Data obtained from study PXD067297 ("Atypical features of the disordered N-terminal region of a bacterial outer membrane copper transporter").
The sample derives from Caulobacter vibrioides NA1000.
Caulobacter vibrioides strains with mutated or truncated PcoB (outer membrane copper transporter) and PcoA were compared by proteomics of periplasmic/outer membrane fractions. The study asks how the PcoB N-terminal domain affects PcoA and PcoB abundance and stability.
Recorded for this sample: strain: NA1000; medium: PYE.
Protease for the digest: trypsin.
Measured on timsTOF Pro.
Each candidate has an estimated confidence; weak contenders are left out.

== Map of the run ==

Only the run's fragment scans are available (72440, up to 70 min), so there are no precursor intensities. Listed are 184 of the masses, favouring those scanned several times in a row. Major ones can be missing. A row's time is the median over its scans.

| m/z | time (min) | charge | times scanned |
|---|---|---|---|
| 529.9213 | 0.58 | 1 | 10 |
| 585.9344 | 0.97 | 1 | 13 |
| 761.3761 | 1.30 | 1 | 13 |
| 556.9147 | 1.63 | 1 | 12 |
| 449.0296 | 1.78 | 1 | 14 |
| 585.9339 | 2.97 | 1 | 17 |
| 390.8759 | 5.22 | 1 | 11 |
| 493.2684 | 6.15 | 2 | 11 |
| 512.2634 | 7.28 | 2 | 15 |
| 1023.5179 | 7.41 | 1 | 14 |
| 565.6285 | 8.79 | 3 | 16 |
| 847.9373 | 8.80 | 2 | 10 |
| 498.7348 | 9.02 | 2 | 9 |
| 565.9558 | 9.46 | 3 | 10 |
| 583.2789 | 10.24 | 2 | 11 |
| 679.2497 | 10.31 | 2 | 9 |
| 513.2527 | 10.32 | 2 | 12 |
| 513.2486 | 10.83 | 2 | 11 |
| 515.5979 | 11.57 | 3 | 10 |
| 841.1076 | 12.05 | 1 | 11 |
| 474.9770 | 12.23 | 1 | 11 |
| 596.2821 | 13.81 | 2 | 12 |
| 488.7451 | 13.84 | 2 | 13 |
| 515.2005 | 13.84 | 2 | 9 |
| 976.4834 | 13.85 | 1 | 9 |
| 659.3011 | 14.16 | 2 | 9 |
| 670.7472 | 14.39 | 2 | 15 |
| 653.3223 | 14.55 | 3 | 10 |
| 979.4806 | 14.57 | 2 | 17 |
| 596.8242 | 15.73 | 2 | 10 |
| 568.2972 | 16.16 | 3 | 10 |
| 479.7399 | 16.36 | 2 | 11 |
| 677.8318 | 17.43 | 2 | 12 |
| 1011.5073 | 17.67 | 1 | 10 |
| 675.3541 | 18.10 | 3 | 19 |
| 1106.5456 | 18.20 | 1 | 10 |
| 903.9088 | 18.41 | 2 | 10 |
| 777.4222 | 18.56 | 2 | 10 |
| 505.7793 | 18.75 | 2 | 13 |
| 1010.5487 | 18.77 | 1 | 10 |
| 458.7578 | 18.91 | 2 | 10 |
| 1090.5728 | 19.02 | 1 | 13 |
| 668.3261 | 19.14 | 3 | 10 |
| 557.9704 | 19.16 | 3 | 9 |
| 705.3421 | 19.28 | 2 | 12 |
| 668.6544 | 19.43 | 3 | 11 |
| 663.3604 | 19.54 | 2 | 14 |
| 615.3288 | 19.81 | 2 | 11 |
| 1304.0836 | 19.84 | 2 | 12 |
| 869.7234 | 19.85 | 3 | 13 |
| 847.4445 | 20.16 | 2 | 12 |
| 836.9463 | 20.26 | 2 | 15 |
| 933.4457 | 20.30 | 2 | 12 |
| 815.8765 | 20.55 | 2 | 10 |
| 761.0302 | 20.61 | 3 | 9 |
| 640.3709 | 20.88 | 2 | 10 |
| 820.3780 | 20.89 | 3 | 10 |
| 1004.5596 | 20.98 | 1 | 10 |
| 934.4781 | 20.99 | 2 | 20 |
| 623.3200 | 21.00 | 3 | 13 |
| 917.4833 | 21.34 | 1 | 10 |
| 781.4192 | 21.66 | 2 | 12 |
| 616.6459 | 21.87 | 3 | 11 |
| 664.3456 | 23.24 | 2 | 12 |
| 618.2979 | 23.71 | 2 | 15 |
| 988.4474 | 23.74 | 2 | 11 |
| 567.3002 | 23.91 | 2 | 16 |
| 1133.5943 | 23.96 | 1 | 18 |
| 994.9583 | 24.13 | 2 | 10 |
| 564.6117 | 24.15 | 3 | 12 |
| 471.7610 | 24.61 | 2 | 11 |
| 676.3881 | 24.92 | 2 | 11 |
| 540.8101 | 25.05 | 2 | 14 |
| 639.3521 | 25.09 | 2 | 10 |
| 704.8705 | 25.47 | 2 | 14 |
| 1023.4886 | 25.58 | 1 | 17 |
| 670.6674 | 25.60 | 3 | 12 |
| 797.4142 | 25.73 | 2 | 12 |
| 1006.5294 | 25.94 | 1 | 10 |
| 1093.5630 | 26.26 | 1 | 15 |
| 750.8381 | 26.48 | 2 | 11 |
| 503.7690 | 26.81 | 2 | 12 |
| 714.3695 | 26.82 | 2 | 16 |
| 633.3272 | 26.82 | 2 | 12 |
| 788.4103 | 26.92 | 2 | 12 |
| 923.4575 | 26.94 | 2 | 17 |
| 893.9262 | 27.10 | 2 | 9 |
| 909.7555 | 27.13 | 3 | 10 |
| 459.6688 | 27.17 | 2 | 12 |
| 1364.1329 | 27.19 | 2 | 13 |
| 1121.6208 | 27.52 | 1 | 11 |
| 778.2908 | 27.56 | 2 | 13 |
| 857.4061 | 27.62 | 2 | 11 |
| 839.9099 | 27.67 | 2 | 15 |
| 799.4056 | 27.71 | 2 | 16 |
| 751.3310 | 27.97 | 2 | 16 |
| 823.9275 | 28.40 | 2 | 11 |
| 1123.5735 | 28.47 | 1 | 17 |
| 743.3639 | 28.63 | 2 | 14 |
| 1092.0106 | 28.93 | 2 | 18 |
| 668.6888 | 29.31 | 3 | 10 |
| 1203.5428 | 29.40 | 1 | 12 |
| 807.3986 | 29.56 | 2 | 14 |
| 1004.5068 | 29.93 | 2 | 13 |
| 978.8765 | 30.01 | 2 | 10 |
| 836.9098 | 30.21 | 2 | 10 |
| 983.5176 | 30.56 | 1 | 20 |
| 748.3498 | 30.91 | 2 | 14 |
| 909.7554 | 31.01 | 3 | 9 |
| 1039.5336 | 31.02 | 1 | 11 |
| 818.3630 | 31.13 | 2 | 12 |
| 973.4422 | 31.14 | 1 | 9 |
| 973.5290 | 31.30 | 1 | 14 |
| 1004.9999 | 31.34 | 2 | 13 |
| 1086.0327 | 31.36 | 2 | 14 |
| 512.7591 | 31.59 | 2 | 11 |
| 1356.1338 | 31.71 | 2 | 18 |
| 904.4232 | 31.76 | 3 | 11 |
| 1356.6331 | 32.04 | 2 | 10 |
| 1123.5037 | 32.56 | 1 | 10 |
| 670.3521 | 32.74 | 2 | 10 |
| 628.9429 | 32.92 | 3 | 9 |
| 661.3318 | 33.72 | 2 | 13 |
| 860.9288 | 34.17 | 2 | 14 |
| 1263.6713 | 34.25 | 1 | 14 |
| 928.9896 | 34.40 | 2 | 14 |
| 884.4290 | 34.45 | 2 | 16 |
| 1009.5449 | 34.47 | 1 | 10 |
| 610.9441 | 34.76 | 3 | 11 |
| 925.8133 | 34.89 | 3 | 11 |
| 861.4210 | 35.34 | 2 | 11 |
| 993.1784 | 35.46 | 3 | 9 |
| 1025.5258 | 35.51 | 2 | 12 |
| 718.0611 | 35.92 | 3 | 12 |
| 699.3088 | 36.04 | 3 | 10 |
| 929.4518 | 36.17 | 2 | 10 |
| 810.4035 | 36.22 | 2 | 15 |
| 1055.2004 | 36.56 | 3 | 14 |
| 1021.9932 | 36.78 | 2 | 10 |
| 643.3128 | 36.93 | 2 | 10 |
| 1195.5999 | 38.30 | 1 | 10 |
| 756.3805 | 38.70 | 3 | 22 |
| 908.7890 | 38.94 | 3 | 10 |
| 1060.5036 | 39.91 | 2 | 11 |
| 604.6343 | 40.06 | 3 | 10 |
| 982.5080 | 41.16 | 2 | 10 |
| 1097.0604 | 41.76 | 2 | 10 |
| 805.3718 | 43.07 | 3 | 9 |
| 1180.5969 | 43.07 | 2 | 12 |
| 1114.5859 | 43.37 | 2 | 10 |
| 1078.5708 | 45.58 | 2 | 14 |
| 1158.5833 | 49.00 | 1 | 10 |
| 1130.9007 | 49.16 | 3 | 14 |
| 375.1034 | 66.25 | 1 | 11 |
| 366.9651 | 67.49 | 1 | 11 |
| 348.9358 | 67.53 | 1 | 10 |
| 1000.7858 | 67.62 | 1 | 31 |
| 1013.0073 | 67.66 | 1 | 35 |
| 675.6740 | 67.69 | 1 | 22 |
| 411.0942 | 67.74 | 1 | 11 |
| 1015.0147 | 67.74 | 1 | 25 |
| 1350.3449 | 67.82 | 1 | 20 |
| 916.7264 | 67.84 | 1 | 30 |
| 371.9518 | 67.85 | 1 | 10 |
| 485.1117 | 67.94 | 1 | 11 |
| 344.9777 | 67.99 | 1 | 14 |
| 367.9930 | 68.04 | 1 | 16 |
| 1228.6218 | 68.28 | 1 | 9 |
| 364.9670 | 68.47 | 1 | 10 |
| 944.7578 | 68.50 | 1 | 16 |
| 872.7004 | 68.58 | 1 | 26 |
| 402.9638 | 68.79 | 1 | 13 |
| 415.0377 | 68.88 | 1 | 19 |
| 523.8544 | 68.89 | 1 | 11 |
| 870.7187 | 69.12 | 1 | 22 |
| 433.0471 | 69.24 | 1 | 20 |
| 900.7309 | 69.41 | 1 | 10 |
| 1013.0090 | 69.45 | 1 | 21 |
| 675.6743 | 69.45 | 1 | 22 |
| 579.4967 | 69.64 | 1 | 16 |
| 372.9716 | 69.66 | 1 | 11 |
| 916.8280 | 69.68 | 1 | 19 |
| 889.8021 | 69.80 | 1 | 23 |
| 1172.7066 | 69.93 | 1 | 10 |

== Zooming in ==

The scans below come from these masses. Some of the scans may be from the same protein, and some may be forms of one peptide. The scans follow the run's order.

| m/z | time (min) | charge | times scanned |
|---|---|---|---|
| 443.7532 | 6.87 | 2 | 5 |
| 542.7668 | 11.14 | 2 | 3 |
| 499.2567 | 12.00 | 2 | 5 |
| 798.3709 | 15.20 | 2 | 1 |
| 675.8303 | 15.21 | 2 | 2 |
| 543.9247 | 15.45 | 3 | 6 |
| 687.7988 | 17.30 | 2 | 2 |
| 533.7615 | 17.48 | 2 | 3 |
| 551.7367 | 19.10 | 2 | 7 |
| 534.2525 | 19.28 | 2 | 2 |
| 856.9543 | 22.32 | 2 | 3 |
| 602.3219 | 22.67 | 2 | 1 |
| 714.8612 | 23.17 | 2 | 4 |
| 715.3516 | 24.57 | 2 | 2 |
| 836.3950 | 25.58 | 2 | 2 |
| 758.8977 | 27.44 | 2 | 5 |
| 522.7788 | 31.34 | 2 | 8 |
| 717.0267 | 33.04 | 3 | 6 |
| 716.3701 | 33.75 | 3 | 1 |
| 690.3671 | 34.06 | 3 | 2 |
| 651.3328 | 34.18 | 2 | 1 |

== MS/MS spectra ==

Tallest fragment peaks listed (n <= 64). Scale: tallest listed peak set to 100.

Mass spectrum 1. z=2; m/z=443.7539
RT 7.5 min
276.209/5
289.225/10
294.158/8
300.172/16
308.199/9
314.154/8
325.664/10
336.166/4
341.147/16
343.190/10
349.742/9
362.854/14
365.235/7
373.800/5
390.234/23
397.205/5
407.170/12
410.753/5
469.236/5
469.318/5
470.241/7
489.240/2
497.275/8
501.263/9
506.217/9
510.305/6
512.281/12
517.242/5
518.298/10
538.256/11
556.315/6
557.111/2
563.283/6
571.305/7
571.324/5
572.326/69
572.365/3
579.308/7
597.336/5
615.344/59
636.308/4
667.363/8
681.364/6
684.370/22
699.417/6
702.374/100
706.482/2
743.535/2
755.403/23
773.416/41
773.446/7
Peak identities: 341.15: internal PQD; 390.23: y3; 497.28: b5; 501.26: y4-NH3; 518.30: y4; 597.34: y5-H2O; 615.34: y5; 684.37: y6-H2O; 702.37: y6; 755.40: y7-H2O; 773.42: y7
Peptide: IASPQDKK [firm]
Protein: TonB-dependent receptor (CCNA_03227, A0A0H3CB54)

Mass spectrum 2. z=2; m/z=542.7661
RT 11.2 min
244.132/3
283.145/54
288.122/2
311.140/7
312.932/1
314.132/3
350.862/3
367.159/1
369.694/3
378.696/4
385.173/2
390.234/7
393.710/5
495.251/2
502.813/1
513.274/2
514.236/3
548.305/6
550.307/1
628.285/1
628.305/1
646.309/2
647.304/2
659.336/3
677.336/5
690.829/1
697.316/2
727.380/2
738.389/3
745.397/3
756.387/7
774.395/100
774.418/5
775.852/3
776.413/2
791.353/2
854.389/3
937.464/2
Peak identities: 244.13: y2-H2O; 283.15: a2; 311.14: b2; 314.13: internal PES; 378.70: y7-H2O++; 385.17: internal PESA; 390.23: y3; 548.31: y5; 659.34: y6-H2O; 677.34: y6; 756.39: y7-H2O; 774.40: y7; 937.46: y8
Peptide: FYPESAKDK [firm]
Protein: TonB-dependent receptor (CCNA_03227, A0A0H3CB54)

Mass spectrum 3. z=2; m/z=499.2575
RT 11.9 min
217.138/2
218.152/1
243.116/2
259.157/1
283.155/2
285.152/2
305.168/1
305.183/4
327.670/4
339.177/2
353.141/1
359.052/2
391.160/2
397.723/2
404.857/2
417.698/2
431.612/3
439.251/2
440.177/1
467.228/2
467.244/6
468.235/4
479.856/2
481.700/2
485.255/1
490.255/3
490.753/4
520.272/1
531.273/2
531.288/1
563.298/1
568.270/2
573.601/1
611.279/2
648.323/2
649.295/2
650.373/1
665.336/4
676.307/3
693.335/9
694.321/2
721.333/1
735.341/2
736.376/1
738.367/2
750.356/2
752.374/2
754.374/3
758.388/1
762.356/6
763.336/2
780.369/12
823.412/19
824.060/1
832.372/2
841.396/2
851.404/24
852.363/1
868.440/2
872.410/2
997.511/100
Peak identities: 218.15: y2; 305.18: y3; 417.70: b7-NH3++; 439.25: a3; 467.24: b3; 490.26: precursor-H2O++; 490.75: precursor-NH3++; 531.27: y5; 676.31: b5-NH3; 693.34: b5; 752.37: a6; 762.36: b6-H2O; 763.34: b6-NH3; 780.37: b6; 823.41: y7-H2O; 841.40: y7; 851.40: b7; 997.51: precursor
Peptide: RFYPESAK [good]
Protein: TonB-dependent receptor (CCNA_03227, A0A0H3CB54)

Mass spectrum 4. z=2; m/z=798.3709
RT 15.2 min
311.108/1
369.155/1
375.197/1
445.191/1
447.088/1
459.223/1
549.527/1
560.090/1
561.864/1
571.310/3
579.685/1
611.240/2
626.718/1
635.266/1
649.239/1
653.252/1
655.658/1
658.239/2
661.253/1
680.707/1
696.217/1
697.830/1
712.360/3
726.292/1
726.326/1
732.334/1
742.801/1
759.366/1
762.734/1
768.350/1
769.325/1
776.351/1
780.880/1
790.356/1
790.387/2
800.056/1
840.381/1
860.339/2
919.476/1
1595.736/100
Peak identities: 375.20: y3; 571.31: y5-H2O; 712.36: y12++; 860.34: b8; 1595.74: precursor
Peptide: GDSNRTNDFTINNK [tentative]
Protein: TonB-dependent receptor (CCNA_03227, A0A0H3CB54), if the peptide is right

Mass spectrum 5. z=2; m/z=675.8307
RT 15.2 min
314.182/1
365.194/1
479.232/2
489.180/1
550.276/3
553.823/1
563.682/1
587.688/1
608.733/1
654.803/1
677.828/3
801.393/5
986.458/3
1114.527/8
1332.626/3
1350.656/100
Peak identities: 365.19: b4; 479.23: b6; 550.28: b7; 801.39: y7; 986.46: y10; 1114.53: y12; 1350.66: precursor
Peptide: HVGAGGAPSPMVDR [good]
Protein: Pectin lyase-related protein (CCNA_03521, A0A0H3CDA9)

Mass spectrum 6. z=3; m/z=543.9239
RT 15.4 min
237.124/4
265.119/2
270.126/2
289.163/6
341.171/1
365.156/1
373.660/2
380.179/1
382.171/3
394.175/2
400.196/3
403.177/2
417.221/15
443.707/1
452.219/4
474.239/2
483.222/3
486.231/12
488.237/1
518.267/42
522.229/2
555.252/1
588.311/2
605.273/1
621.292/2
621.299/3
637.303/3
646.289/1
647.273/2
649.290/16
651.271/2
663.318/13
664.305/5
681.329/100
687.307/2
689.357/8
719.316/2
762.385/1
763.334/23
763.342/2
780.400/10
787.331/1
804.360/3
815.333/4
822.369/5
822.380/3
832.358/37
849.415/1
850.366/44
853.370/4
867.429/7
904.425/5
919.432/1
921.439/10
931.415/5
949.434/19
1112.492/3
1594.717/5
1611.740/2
Peak identities: 237.12: internal YT-CO; 265.12: internal YT; 289.16: y3; 341.17: y6++; 373.66: b6-NH3++; 382.17: b6++; 400.20: y4-NH3; 417.22: y4; 486.23: b4; 518.27: y5; 621.30: a5; 649.29: b5; 663.32: y6-H2O; 664.31: y6-NH3; 681.33: y6; 719.32: b13-H2O++; 762.39: y7-H2O; 763.33: b6; 780.40: y7; 822.37: a7; 832.36: b7-H2O; 849.42: y8-H2O; 850.37: b7; 867.43: y8; 921.44: a8; 931.42: b8-H2O; 949.43: b8; 1112.49: b9
Peptide: VRDDYNSVYTQGGR [firm]
Protein: TonB-dependent receptor (CCNA_03227, A0A0H3CB54)

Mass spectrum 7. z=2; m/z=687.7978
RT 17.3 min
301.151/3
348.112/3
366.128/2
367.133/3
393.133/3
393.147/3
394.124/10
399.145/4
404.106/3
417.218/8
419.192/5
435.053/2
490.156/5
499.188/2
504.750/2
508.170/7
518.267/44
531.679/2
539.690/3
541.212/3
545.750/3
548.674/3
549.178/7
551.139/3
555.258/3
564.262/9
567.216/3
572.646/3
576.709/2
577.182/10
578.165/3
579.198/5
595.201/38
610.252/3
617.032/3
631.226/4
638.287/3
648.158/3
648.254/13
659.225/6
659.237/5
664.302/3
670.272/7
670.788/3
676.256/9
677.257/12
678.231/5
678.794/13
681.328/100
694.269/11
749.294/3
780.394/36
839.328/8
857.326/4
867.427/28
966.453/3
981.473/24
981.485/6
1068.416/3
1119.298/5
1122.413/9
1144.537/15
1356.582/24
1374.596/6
Relative to scan 6, this peptide measures about 255.17 Da lighter. Recurring here: that scan's y4, y5, y6, y7 and y8. Moved by the same mass: that scan's b5 to 394.12 (b3 here), b6 to 508.17 (b4 here), b7 to 595.20 (b5 here), b8 to 694.27 (b6 here), b9 to 857.33 (b7 here).
Peak identities: 301.15: internal NSV; 366.13: a3; 394.12: b3; 417.22: y4; 490.16: b4-H2O; 508.17: b4; 518.27: y5; 564.26: y10-NH3++; 577.18: b5-H2O; 578.17: b5-NH3; 595.20: b5; 664.30: y6-NH3; 676.26: b6-H2O; 678.79: precursor-H2O++; 681.33: y6; 694.27: b6; 780.39: y7; 839.33: b7-H2O; 857.33: b7; 867.43: y8; 981.47: y9; 1068.42: b9-H2O; 1144.54: y10; 1374.60: precursor
Peptide: DDYNSVYTQGGR [firm]
Protein: TonB-dependent receptor (CCNA_03227, A0A0H3CB54)

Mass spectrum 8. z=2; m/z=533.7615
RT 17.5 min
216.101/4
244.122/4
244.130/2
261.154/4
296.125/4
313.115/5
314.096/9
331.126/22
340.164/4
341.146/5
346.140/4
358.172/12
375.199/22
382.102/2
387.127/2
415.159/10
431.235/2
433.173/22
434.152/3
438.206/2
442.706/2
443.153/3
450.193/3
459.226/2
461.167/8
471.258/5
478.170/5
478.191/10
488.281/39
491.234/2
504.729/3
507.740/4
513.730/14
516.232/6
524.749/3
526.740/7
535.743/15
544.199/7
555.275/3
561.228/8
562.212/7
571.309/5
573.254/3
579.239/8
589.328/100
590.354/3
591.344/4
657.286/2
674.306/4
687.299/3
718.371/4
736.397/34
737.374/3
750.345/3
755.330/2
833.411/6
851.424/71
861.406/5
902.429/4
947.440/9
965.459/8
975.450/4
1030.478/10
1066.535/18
Peak identities: 216.10: b2; 244.13: y2-NH3; 261.15: y2; 313.12: b3-H2O; 314.10: b3-NH3; 331.13: b3; 358.17: y3-NH3; 375.20: y3; 461.17: b4-NH3; 471.26: y4-NH3; 478.19: b4; 488.28: y4; 524.75: precursor-H2O++; 561.23: b5-H2O; 562.21: b5-NH3; 571.31: y5-H2O; 579.24: b5; 589.33: y5; 674.31: b6-H2O; 736.40: y6; 833.41: y7-H2O; 851.42: y7; 947.44: y8-H2O; 965.46: y8
Peptide: TNDFTINNK [firm]
Protein: TonB-dependent receptor (CCNA_03227, A0A0H3CB54)

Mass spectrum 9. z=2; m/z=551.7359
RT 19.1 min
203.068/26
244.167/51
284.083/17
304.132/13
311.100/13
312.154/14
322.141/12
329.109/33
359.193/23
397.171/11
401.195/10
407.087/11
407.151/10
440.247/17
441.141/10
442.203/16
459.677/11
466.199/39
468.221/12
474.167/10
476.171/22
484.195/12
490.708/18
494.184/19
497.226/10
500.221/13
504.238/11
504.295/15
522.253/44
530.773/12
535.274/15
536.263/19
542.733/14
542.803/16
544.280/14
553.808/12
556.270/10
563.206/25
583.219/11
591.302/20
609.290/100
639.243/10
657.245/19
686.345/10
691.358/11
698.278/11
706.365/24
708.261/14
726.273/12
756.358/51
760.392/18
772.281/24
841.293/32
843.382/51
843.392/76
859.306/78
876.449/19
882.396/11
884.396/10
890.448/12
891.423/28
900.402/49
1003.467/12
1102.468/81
Peak identities: 203.07: b2; 244.17: y2; 304.13: internal SFS-H2O; 322.14: internal SFS; 329.11: b4-H2O; 359.19: y3; 442.20: y8-NH3++; 476.17: b5-H2O; 494.18: b5; 504.24: y4-H2O; 522.25: y4; 542.73: precursor-H2O++; 563.21: b6-H2O; 609.29: y5; 726.27: b7-H2O; 756.36: y6; 841.29: b8-H2O; 843.39: y7; 859.31: b8; 882.40: y8-H2O; 900.40: y8; 1102.47: precursor
Peptide: SN[Deamidated]GSFSYDPK [good]
Protein: TonB-dependent receptor (CCNA_03227, A0A0H3CB54)

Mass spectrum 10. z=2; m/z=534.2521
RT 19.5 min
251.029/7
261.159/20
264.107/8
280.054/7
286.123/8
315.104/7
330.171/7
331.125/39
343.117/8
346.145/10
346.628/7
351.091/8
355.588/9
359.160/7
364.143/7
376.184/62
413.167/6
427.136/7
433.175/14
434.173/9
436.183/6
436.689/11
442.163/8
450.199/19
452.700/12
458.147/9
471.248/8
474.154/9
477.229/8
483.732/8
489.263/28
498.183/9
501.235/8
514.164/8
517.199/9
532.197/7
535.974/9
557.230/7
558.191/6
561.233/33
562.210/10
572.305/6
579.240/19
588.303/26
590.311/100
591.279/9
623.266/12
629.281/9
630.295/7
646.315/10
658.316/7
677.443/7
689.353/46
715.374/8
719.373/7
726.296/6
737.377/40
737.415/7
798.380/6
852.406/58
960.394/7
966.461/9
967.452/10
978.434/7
Compared with scan 8, this peptide measures about 0.98 Da heavier. Recurring here: scan 8's b3, b5 and y2. Shifted by that mass: that scan's y3 to 376.18, y4 to 489.26, y5 to 590.31, y6 to 737.38, y7 to 852.41.
Peak identities: 261.16: y2; 331.13: b3; 359.16: y3-NH3; 376.18: y3; 483.73: y8++; 489.26: y4; 561.23: b5-H2O; 562.21: b5-NH3; 572.31: y5-H2O; 579.24: b5; 590.31: y5; 719.37: y6-H2O; 737.38: y6; 852.41: y7; 966.46: y8
Peptide: TNDFTIN[Deamidated]NK [fair]; alternatively TNDFTINN[Deamidated]K [speculative]
The peaks do not settle the modification site.
Protein: TonB-dependent receptor (CCNA_03227, A0A0H3CB54)

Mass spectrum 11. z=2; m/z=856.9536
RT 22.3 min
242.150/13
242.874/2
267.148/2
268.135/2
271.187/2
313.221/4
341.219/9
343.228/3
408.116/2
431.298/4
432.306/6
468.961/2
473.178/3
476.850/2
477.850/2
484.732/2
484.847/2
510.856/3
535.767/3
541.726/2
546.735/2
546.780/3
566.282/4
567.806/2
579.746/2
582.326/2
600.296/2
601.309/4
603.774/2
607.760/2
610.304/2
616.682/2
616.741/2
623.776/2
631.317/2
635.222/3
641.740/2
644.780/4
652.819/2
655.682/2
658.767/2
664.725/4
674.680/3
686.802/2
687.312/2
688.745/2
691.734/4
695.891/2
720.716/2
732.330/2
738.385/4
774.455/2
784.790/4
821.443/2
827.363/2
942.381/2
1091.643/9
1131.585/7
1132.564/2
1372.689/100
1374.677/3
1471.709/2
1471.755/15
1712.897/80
Peak identities: 242.15: b3; 341.22: b4; 431.30: y4; 473.18: internal PC[Carbamidomethyl]TN; 582.33: b7; 821.44: y16++; 1131.59: y10; 1372.69: y13; 1471.76: y14; 1712.90: precursor
Peptide: AAVVPGSPC[Carbamidomethyl]TNLDKGVK [good]
Protein: TonB-dependent receptor (CCNA_03227, A0A0H3CB54)

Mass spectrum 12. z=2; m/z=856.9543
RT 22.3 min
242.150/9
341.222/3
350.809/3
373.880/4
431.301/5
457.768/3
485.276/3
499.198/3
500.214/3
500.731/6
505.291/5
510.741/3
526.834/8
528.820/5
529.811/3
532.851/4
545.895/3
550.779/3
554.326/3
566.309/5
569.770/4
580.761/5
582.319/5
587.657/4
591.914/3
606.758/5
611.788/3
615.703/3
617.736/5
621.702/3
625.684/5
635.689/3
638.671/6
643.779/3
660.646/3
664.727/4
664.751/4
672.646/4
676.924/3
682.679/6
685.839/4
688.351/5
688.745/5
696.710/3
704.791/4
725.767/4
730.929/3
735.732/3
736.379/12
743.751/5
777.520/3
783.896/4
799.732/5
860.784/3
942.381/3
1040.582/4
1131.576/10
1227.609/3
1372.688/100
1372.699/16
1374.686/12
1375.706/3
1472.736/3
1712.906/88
Same precursor as scan 11 and at about the same time. The peaks in common include scan 11's b3, b4, b7, y4, y10 and y13.
Peak identities: 242.15: b3; 341.22: b4; 431.30: y4; 499.20: internal PGSPC[Carbamidomethyl]; 554.33: a7; 582.32: b7; 736.38: y14++; 783.90: b16++; 1131.58: y10; 1372.69: y13; 1712.91: precursor
Peptide: AAVVPGSPC[Carbamidomethyl]TNLDKGVK [good]
Protein: TonB-dependent receptor (CCNA_03227, A0A0H3CB54)

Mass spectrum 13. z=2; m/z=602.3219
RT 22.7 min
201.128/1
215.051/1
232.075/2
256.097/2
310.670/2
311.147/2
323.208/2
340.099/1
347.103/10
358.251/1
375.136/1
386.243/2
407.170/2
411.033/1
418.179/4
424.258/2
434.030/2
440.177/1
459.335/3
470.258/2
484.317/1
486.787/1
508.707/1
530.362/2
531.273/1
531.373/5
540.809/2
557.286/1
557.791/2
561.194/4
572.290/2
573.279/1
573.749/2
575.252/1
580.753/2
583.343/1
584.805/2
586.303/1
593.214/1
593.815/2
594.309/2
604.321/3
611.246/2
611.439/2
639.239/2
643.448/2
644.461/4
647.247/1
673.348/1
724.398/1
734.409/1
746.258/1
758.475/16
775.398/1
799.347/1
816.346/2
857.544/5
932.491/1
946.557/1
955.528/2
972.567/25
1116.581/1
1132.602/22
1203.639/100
Peak identities: 232.08: b2; 347.10: b3; 486.79: y9++; 530.36: y5; 557.79: y10-H2O++; 561.19: b5; 593.82: precursor-NH3++; 643.45: y6; 758.48: y7; 816.35: b8; 857.54: y8; 972.57: y9; 1132.60: y10; 1203.64: precursor
Peptide: AC[Carbamidomethyl]DVDLAALKK [firm]
Protein: ATP-dependent clp protease ATP-binding subunit ClpA (clpA, A0A0H3C9D6)

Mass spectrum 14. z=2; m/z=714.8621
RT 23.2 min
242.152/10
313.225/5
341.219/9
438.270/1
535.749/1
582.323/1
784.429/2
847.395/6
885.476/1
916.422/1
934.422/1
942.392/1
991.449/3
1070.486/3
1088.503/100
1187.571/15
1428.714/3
Against scan 11, this peptide measures about 284.18 Da lighter. The peaks in common include scan 11's b3, b4 and b7. Moved by the same mass: scan 11's y10 to 847.40 (y7 here), y13 to 1088.50 (y10 here), y14 to 1187.57 (y11 here).
Peak identities: 242.15: b3; 313.23: a4; 341.22: b4; 438.27: b5; 535.75: y10-H2O++; 582.32: b7; 847.40: y7; 916.42: y8-H2O; 934.42: y8; 991.45: y9; 1070.49: y10-H2O; 1088.50: y10; 1187.57: y11; 1428.71: precursor
Peptide: AAVVPGSPC[Carbamidomethyl]TNLDK [good]
Protein: TonB-dependent receptor (CCNA_03227, A0A0H3CB54)

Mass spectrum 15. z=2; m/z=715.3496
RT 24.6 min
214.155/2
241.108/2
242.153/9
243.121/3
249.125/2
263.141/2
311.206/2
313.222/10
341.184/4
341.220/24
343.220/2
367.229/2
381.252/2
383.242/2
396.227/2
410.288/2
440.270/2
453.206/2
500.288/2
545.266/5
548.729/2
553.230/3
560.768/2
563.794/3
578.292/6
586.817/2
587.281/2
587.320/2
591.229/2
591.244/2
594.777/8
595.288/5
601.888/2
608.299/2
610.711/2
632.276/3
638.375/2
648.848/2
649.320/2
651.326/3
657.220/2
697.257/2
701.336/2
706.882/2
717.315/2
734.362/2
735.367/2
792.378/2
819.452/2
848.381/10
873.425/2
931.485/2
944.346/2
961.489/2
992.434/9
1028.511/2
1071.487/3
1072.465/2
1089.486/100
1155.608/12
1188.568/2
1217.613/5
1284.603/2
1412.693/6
Against scan 14, this peptide measures about 0.97 Da heavier. Recurring here: scan 14's b3 and b4. Moved by the same mass: scan 14's y7 to 848.38, y9 to 992.43, y10 to 1089.49, y11 to 1188.57.
Peak identities: 214.16: a3; 242.15: b3; 313.22: a4; 341.18: internal VPGS; 341.22: b4; 594.78: y11++; 848.38: y7; 992.43: y9; 1071.49: y10-H2O; 1072.47: y10-NH3; 1089.49: y10; 1188.57: y11
Peptide: AAVVPGSPC[Carbamidomethyl]TN[Deamidated]LDK [tentative]
Protein: TonB-dependent receptor (CCNA_03227, A0A0H3CB54), if the peptide is right

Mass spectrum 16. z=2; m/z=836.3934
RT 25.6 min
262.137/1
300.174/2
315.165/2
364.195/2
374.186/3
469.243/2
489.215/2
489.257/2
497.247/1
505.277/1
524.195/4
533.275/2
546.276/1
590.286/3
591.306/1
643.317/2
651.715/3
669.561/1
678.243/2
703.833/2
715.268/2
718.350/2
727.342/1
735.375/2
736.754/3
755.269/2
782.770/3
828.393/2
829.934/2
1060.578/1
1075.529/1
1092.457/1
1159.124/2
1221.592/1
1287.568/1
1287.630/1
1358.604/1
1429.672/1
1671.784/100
Peak identities: 262.14: y2; 315.17: b3; 505.28: a5; 533.28: b5; 590.29: b6; 591.31: y5; 718.35: b7; 1671.78: precursor
Peptide: DKAAFGQAEYDITDK [good]
Protein: TonB-dependent receptor (CCNA_03227, A0A0H3CB54)

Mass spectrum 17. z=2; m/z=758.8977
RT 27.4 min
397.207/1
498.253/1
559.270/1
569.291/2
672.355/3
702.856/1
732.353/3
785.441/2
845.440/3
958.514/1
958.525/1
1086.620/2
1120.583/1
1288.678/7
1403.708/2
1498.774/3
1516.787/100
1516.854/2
Peak identities: 397.21: y3; 498.25: y4; 559.27: b5; 569.29: y5; 672.36: b6; 732.35: y6; 785.44: b7; 845.44: y7; 958.53: y8; 1086.62: y9; 1120.58: b10; 1288.68: y11; 1403.71: y12; 1516.79: precursor
Peptide: LDSDKLIYATYSK [firm]
Protein: TonB-dependent receptor (CCNA_03227, A0A0H3CB54)

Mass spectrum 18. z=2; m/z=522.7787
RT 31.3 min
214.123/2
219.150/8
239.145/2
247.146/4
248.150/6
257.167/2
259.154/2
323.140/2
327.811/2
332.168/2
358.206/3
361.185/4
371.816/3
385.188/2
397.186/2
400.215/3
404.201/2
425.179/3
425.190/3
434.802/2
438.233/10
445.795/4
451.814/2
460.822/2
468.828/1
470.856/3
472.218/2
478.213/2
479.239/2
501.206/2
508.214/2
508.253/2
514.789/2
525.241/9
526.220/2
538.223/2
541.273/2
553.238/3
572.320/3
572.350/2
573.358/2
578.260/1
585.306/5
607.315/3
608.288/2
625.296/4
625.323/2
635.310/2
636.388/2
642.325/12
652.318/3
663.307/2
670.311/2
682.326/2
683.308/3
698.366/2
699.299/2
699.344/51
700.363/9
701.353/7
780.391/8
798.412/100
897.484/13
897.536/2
Peak identities: 219.15: a2; 247.15: b2; 361.19: internal VGGF; 425.18: internal GGFY; 438.23: y3; 585.31: y4; 607.32: b6; 625.30: y5-NH3; 642.33: y5; 682.33: y6-NH3; 699.34: y6; 798.41: y7; 897.48: y8
Peptide: FVVGGFYQK [firm]
Protein: TonB-dependent receptor (CCNA_03227, A0A0H3CB54)

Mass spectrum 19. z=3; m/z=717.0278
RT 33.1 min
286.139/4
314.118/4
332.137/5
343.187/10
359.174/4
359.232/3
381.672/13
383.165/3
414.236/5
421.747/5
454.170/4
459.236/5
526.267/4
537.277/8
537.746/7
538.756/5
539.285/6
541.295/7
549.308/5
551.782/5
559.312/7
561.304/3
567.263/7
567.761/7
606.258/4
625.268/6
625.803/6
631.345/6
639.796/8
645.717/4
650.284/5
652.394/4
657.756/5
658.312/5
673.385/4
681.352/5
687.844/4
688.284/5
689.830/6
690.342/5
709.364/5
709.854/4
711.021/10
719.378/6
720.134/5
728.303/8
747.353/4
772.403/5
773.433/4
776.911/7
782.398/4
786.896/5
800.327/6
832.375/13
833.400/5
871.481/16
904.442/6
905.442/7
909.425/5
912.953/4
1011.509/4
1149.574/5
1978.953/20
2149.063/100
Peak identities: 537.75: b11++; 541.30: y5-H2O; 559.31: y5; 567.26: b6; 606.26: b7-H2O; 639.80: b13++; 711.02: precursor-H2O+++; 786.90: b16-H2O++; 832.38: b9; 871.48: y8; 912.95: y18-NH3++; 1978.95: y19; 2149.06: precursor
Peptide: VAHGDSGHALEGFVNVPLSDK [good]
Protein: TonB-dependent receptor (CCNA_03227, A0A0H3CB54)

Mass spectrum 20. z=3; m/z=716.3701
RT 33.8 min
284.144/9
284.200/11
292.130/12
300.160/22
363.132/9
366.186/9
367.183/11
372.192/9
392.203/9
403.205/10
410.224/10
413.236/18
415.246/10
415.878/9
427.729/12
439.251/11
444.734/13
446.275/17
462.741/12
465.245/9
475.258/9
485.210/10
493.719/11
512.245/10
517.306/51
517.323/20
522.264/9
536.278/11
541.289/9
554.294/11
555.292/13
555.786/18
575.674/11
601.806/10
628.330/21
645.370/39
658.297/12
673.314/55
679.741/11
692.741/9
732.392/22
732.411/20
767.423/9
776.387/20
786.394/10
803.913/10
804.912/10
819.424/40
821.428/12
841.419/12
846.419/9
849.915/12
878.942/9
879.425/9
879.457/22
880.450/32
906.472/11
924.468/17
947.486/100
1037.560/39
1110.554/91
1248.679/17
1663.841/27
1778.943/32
Peak identities: 292.13: internal YGA; 300.16: b3; 410.22: y8++; 413.24: b4; 446.28: y4; 465.25: y10-H2O++; 517.31: y5; 541.29: b6; 555.79: y11++; 628.33: y6-NH3; 645.37: y6; 732.39: y7; 803.91: y16++; 819.42: y8; 906.47: b10-H2O; 924.47: b10; 947.49: y10; 1037.56: b11; 1110.55: y11; 1663.84: y17
Peptide: VEALAGPQGTLYGASSQAGTLR [firm]
Protein: TonB-dependent receptor (CCNA_03227, A0A0H3CB54)

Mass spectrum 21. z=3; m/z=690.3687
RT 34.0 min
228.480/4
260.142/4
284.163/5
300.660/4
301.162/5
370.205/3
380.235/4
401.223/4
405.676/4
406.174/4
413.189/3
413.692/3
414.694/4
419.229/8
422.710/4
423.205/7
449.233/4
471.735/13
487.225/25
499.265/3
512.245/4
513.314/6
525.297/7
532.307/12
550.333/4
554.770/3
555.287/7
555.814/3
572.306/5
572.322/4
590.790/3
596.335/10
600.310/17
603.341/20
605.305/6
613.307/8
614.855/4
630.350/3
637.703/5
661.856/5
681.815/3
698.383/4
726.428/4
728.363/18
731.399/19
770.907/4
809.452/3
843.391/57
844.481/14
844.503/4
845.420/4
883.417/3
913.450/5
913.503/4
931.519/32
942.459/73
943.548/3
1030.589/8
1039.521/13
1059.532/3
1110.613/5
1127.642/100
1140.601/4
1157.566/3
Peak identities: 300.66: b5++; 370.21: internal QALG; 413.19: b7-H2O++; 413.69: b7-NH3++; 419.23: y4; 471.74: b8++; 487.23: b4; 532.31: y5; 555.81: y11-NH3++; 596.34: internal PVSIQA; 600.31: b5; 603.34: y6; 613.31: b11++; 728.36: b6; 731.40: y7; 843.39: b7; 844.48: y8; 913.50: y17++; 931.52: y9; 942.46: b8; 1030.59: y10; 1039.52: b9; 1110.61: y11-NH3; 1127.64: y11
Peptide: RSENLQDVPVSIQALGSQK [firm]
Protein: TonB-dependent receptor (CCNA_03227, A0A0H3CB54)

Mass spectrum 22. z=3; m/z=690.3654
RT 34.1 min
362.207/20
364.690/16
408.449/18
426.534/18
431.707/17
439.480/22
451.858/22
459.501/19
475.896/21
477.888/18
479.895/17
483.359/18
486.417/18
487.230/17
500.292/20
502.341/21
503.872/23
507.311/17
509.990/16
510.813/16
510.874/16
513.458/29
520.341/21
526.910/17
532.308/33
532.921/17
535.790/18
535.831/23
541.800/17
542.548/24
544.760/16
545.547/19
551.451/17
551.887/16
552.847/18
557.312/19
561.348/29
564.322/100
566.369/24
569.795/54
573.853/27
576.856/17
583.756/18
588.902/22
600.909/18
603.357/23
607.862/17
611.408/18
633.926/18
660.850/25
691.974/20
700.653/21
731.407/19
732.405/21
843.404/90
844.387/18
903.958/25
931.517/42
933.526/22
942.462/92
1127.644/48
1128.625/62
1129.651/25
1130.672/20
Same precursor as scan 21 and at about the same time. Recurring here: scan 21's b4, b7, b8, y5, y7, y9 and y11.
Peak identities: 362.21: y3; 364.69: b6++; 487.23: b4; 532.31: y5; 564.32: y11++; 569.80: b10++; 603.36: y6; 660.85: b12-H2O++; 731.41: y7; 843.40: b7; 931.52: y9; 942.46: b8; 1127.64: y11
Peptide: RSENLQDVPVSIQALGSQK [firm]
Protein: TonB-dependent receptor (CCNA_03227, A0A0H3CB54)

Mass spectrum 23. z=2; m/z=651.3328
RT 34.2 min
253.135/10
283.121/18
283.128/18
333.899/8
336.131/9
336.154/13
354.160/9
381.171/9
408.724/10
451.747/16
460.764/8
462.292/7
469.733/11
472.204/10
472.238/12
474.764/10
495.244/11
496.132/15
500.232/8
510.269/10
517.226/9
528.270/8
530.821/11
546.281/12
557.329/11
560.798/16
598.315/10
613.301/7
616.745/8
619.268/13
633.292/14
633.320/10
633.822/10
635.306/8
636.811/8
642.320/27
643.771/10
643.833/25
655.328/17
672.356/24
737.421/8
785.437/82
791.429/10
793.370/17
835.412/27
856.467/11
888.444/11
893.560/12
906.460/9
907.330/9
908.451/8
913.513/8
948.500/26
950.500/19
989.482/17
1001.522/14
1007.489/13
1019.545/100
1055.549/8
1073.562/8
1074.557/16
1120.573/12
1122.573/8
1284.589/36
Against scan 17, this peptide measures about 215.13 Da lighter. Shared peaks include that scan's b6, b7 and b10. Moved by the same mass: scan 17's y4 to 283.13 (y2 here), y5 to 354.16 (y3 here), y6 to 517.23 (y4 here), y11 to 1073.56 (y9 here).
Peak identities: 283.13: y2; 336.15: y3-H2O; 354.16: y3; 474.76: b8++; 510.27: b9++; 517.23: y4; 528.27: y9-H2O++; 560.80: b10++; 642.32: precursor-H2O++; 655.33: b6-NH3; 672.36: b6; 785.44: b7; 948.50: b8; 1001.52: b9-H2O; 1019.55: b9; 1055.55: y9-H2O; 1073.56: y9; 1120.57: b10
Peptide: LDSDKLIYATY [firm]
Protein: TonB-dependent receptor (CCNA_03227, A0A0H3CB54)

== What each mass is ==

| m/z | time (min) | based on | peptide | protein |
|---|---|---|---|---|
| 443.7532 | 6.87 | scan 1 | IASPQDKK | TonB-dependent receptor (A0A0H3CB54) |
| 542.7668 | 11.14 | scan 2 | FYPESAKDK | TonB-dependent receptor (A0A0H3CB54) |
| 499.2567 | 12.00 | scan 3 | RFYPESAK | TonB-dependent receptor (A0A0H3CB54) |
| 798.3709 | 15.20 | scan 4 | GDSNRTNDFTINNK (uncertain) | TonB-dependent receptor (A0A0H3CB54), if the peptide is right |
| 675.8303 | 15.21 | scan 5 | HVGAGGAPSPMVDR | Pectin lyase-related protein (A0A0H3CDA9) |
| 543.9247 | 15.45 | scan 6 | VRDDYNSVYTQGGR | TonB-dependent receptor (A0A0H3CB54) |
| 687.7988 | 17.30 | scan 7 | DDYNSVYTQGGR | TonB-dependent receptor (A0A0H3CB54) |
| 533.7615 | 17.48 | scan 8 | TNDFTINNK | TonB-dependent receptor (A0A0H3CB54) |
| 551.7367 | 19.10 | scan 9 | SN[Deamidated]GSFSYDPK | TonB-dependent receptor (A0A0H3CB54) |
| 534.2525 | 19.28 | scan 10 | TNDFTIN[Deamidated]NK (site uncertain) | TonB-dependent receptor (A0A0H3CB54) |
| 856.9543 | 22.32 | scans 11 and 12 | AAVVPGSPC[Carbamidomethyl]TNLDKGVK | TonB-dependent receptor (A0A0H3CB54) |
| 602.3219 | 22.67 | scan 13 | AC[Carbamidomethyl]DVDLAALKK | clpA |
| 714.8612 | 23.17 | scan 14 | AAVVPGSPC[Carbamidomethyl]TNLDK | TonB-dependent receptor (A0A0H3CB54) |
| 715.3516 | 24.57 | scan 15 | AAVVPGSPC[Carbamidomethyl]TN[Deamidated]LDK (uncertain) | TonB-dependent receptor (A0A0H3CB54), if the peptide is right |
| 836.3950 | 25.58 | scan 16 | DKAAFGQAEYDITDK | TonB-dependent receptor (A0A0H3CB54) |
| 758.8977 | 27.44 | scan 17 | LDSDKLIYATYSK | TonB-dependent receptor (A0A0H3CB54) |
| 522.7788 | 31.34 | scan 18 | FVVGGFYQK | TonB-dependent receptor (A0A0H3CB54) |
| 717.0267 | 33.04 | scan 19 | VAHGDSGHALEGFVNVPLSDK | TonB-dependent receptor (A0A0H3CB54) |
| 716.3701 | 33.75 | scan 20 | VEALAGPQGTLYGASSQAGTLR | TonB-dependent receptor (A0A0H3CB54) |
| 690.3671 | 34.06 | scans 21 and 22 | RSENLQDVPVSIQALGSQK | TonB-dependent receptor (A0A0H3CB54) |
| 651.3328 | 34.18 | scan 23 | LDSDKLIYATY | TonB-dependent receptor (A0A0H3CB54) |

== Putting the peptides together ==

- Scans 1, 2, 3, 6, 7, 8, 9, 10, 11, 12, 14, 16, 17, 18, 19, 20, 21, 22 and 23: 16 peptides of TonB-dependent receptor (CCNA_03227, A0A0H3CB54). These scans cover residues 50-68, 145-166, 188-208, 241-249, 252-265, 289-298, 306-315, 394-401, 404-412, 450-464, 501-517 and 531-543 of its 796 residues. Scans 4 and 15 may belong here too.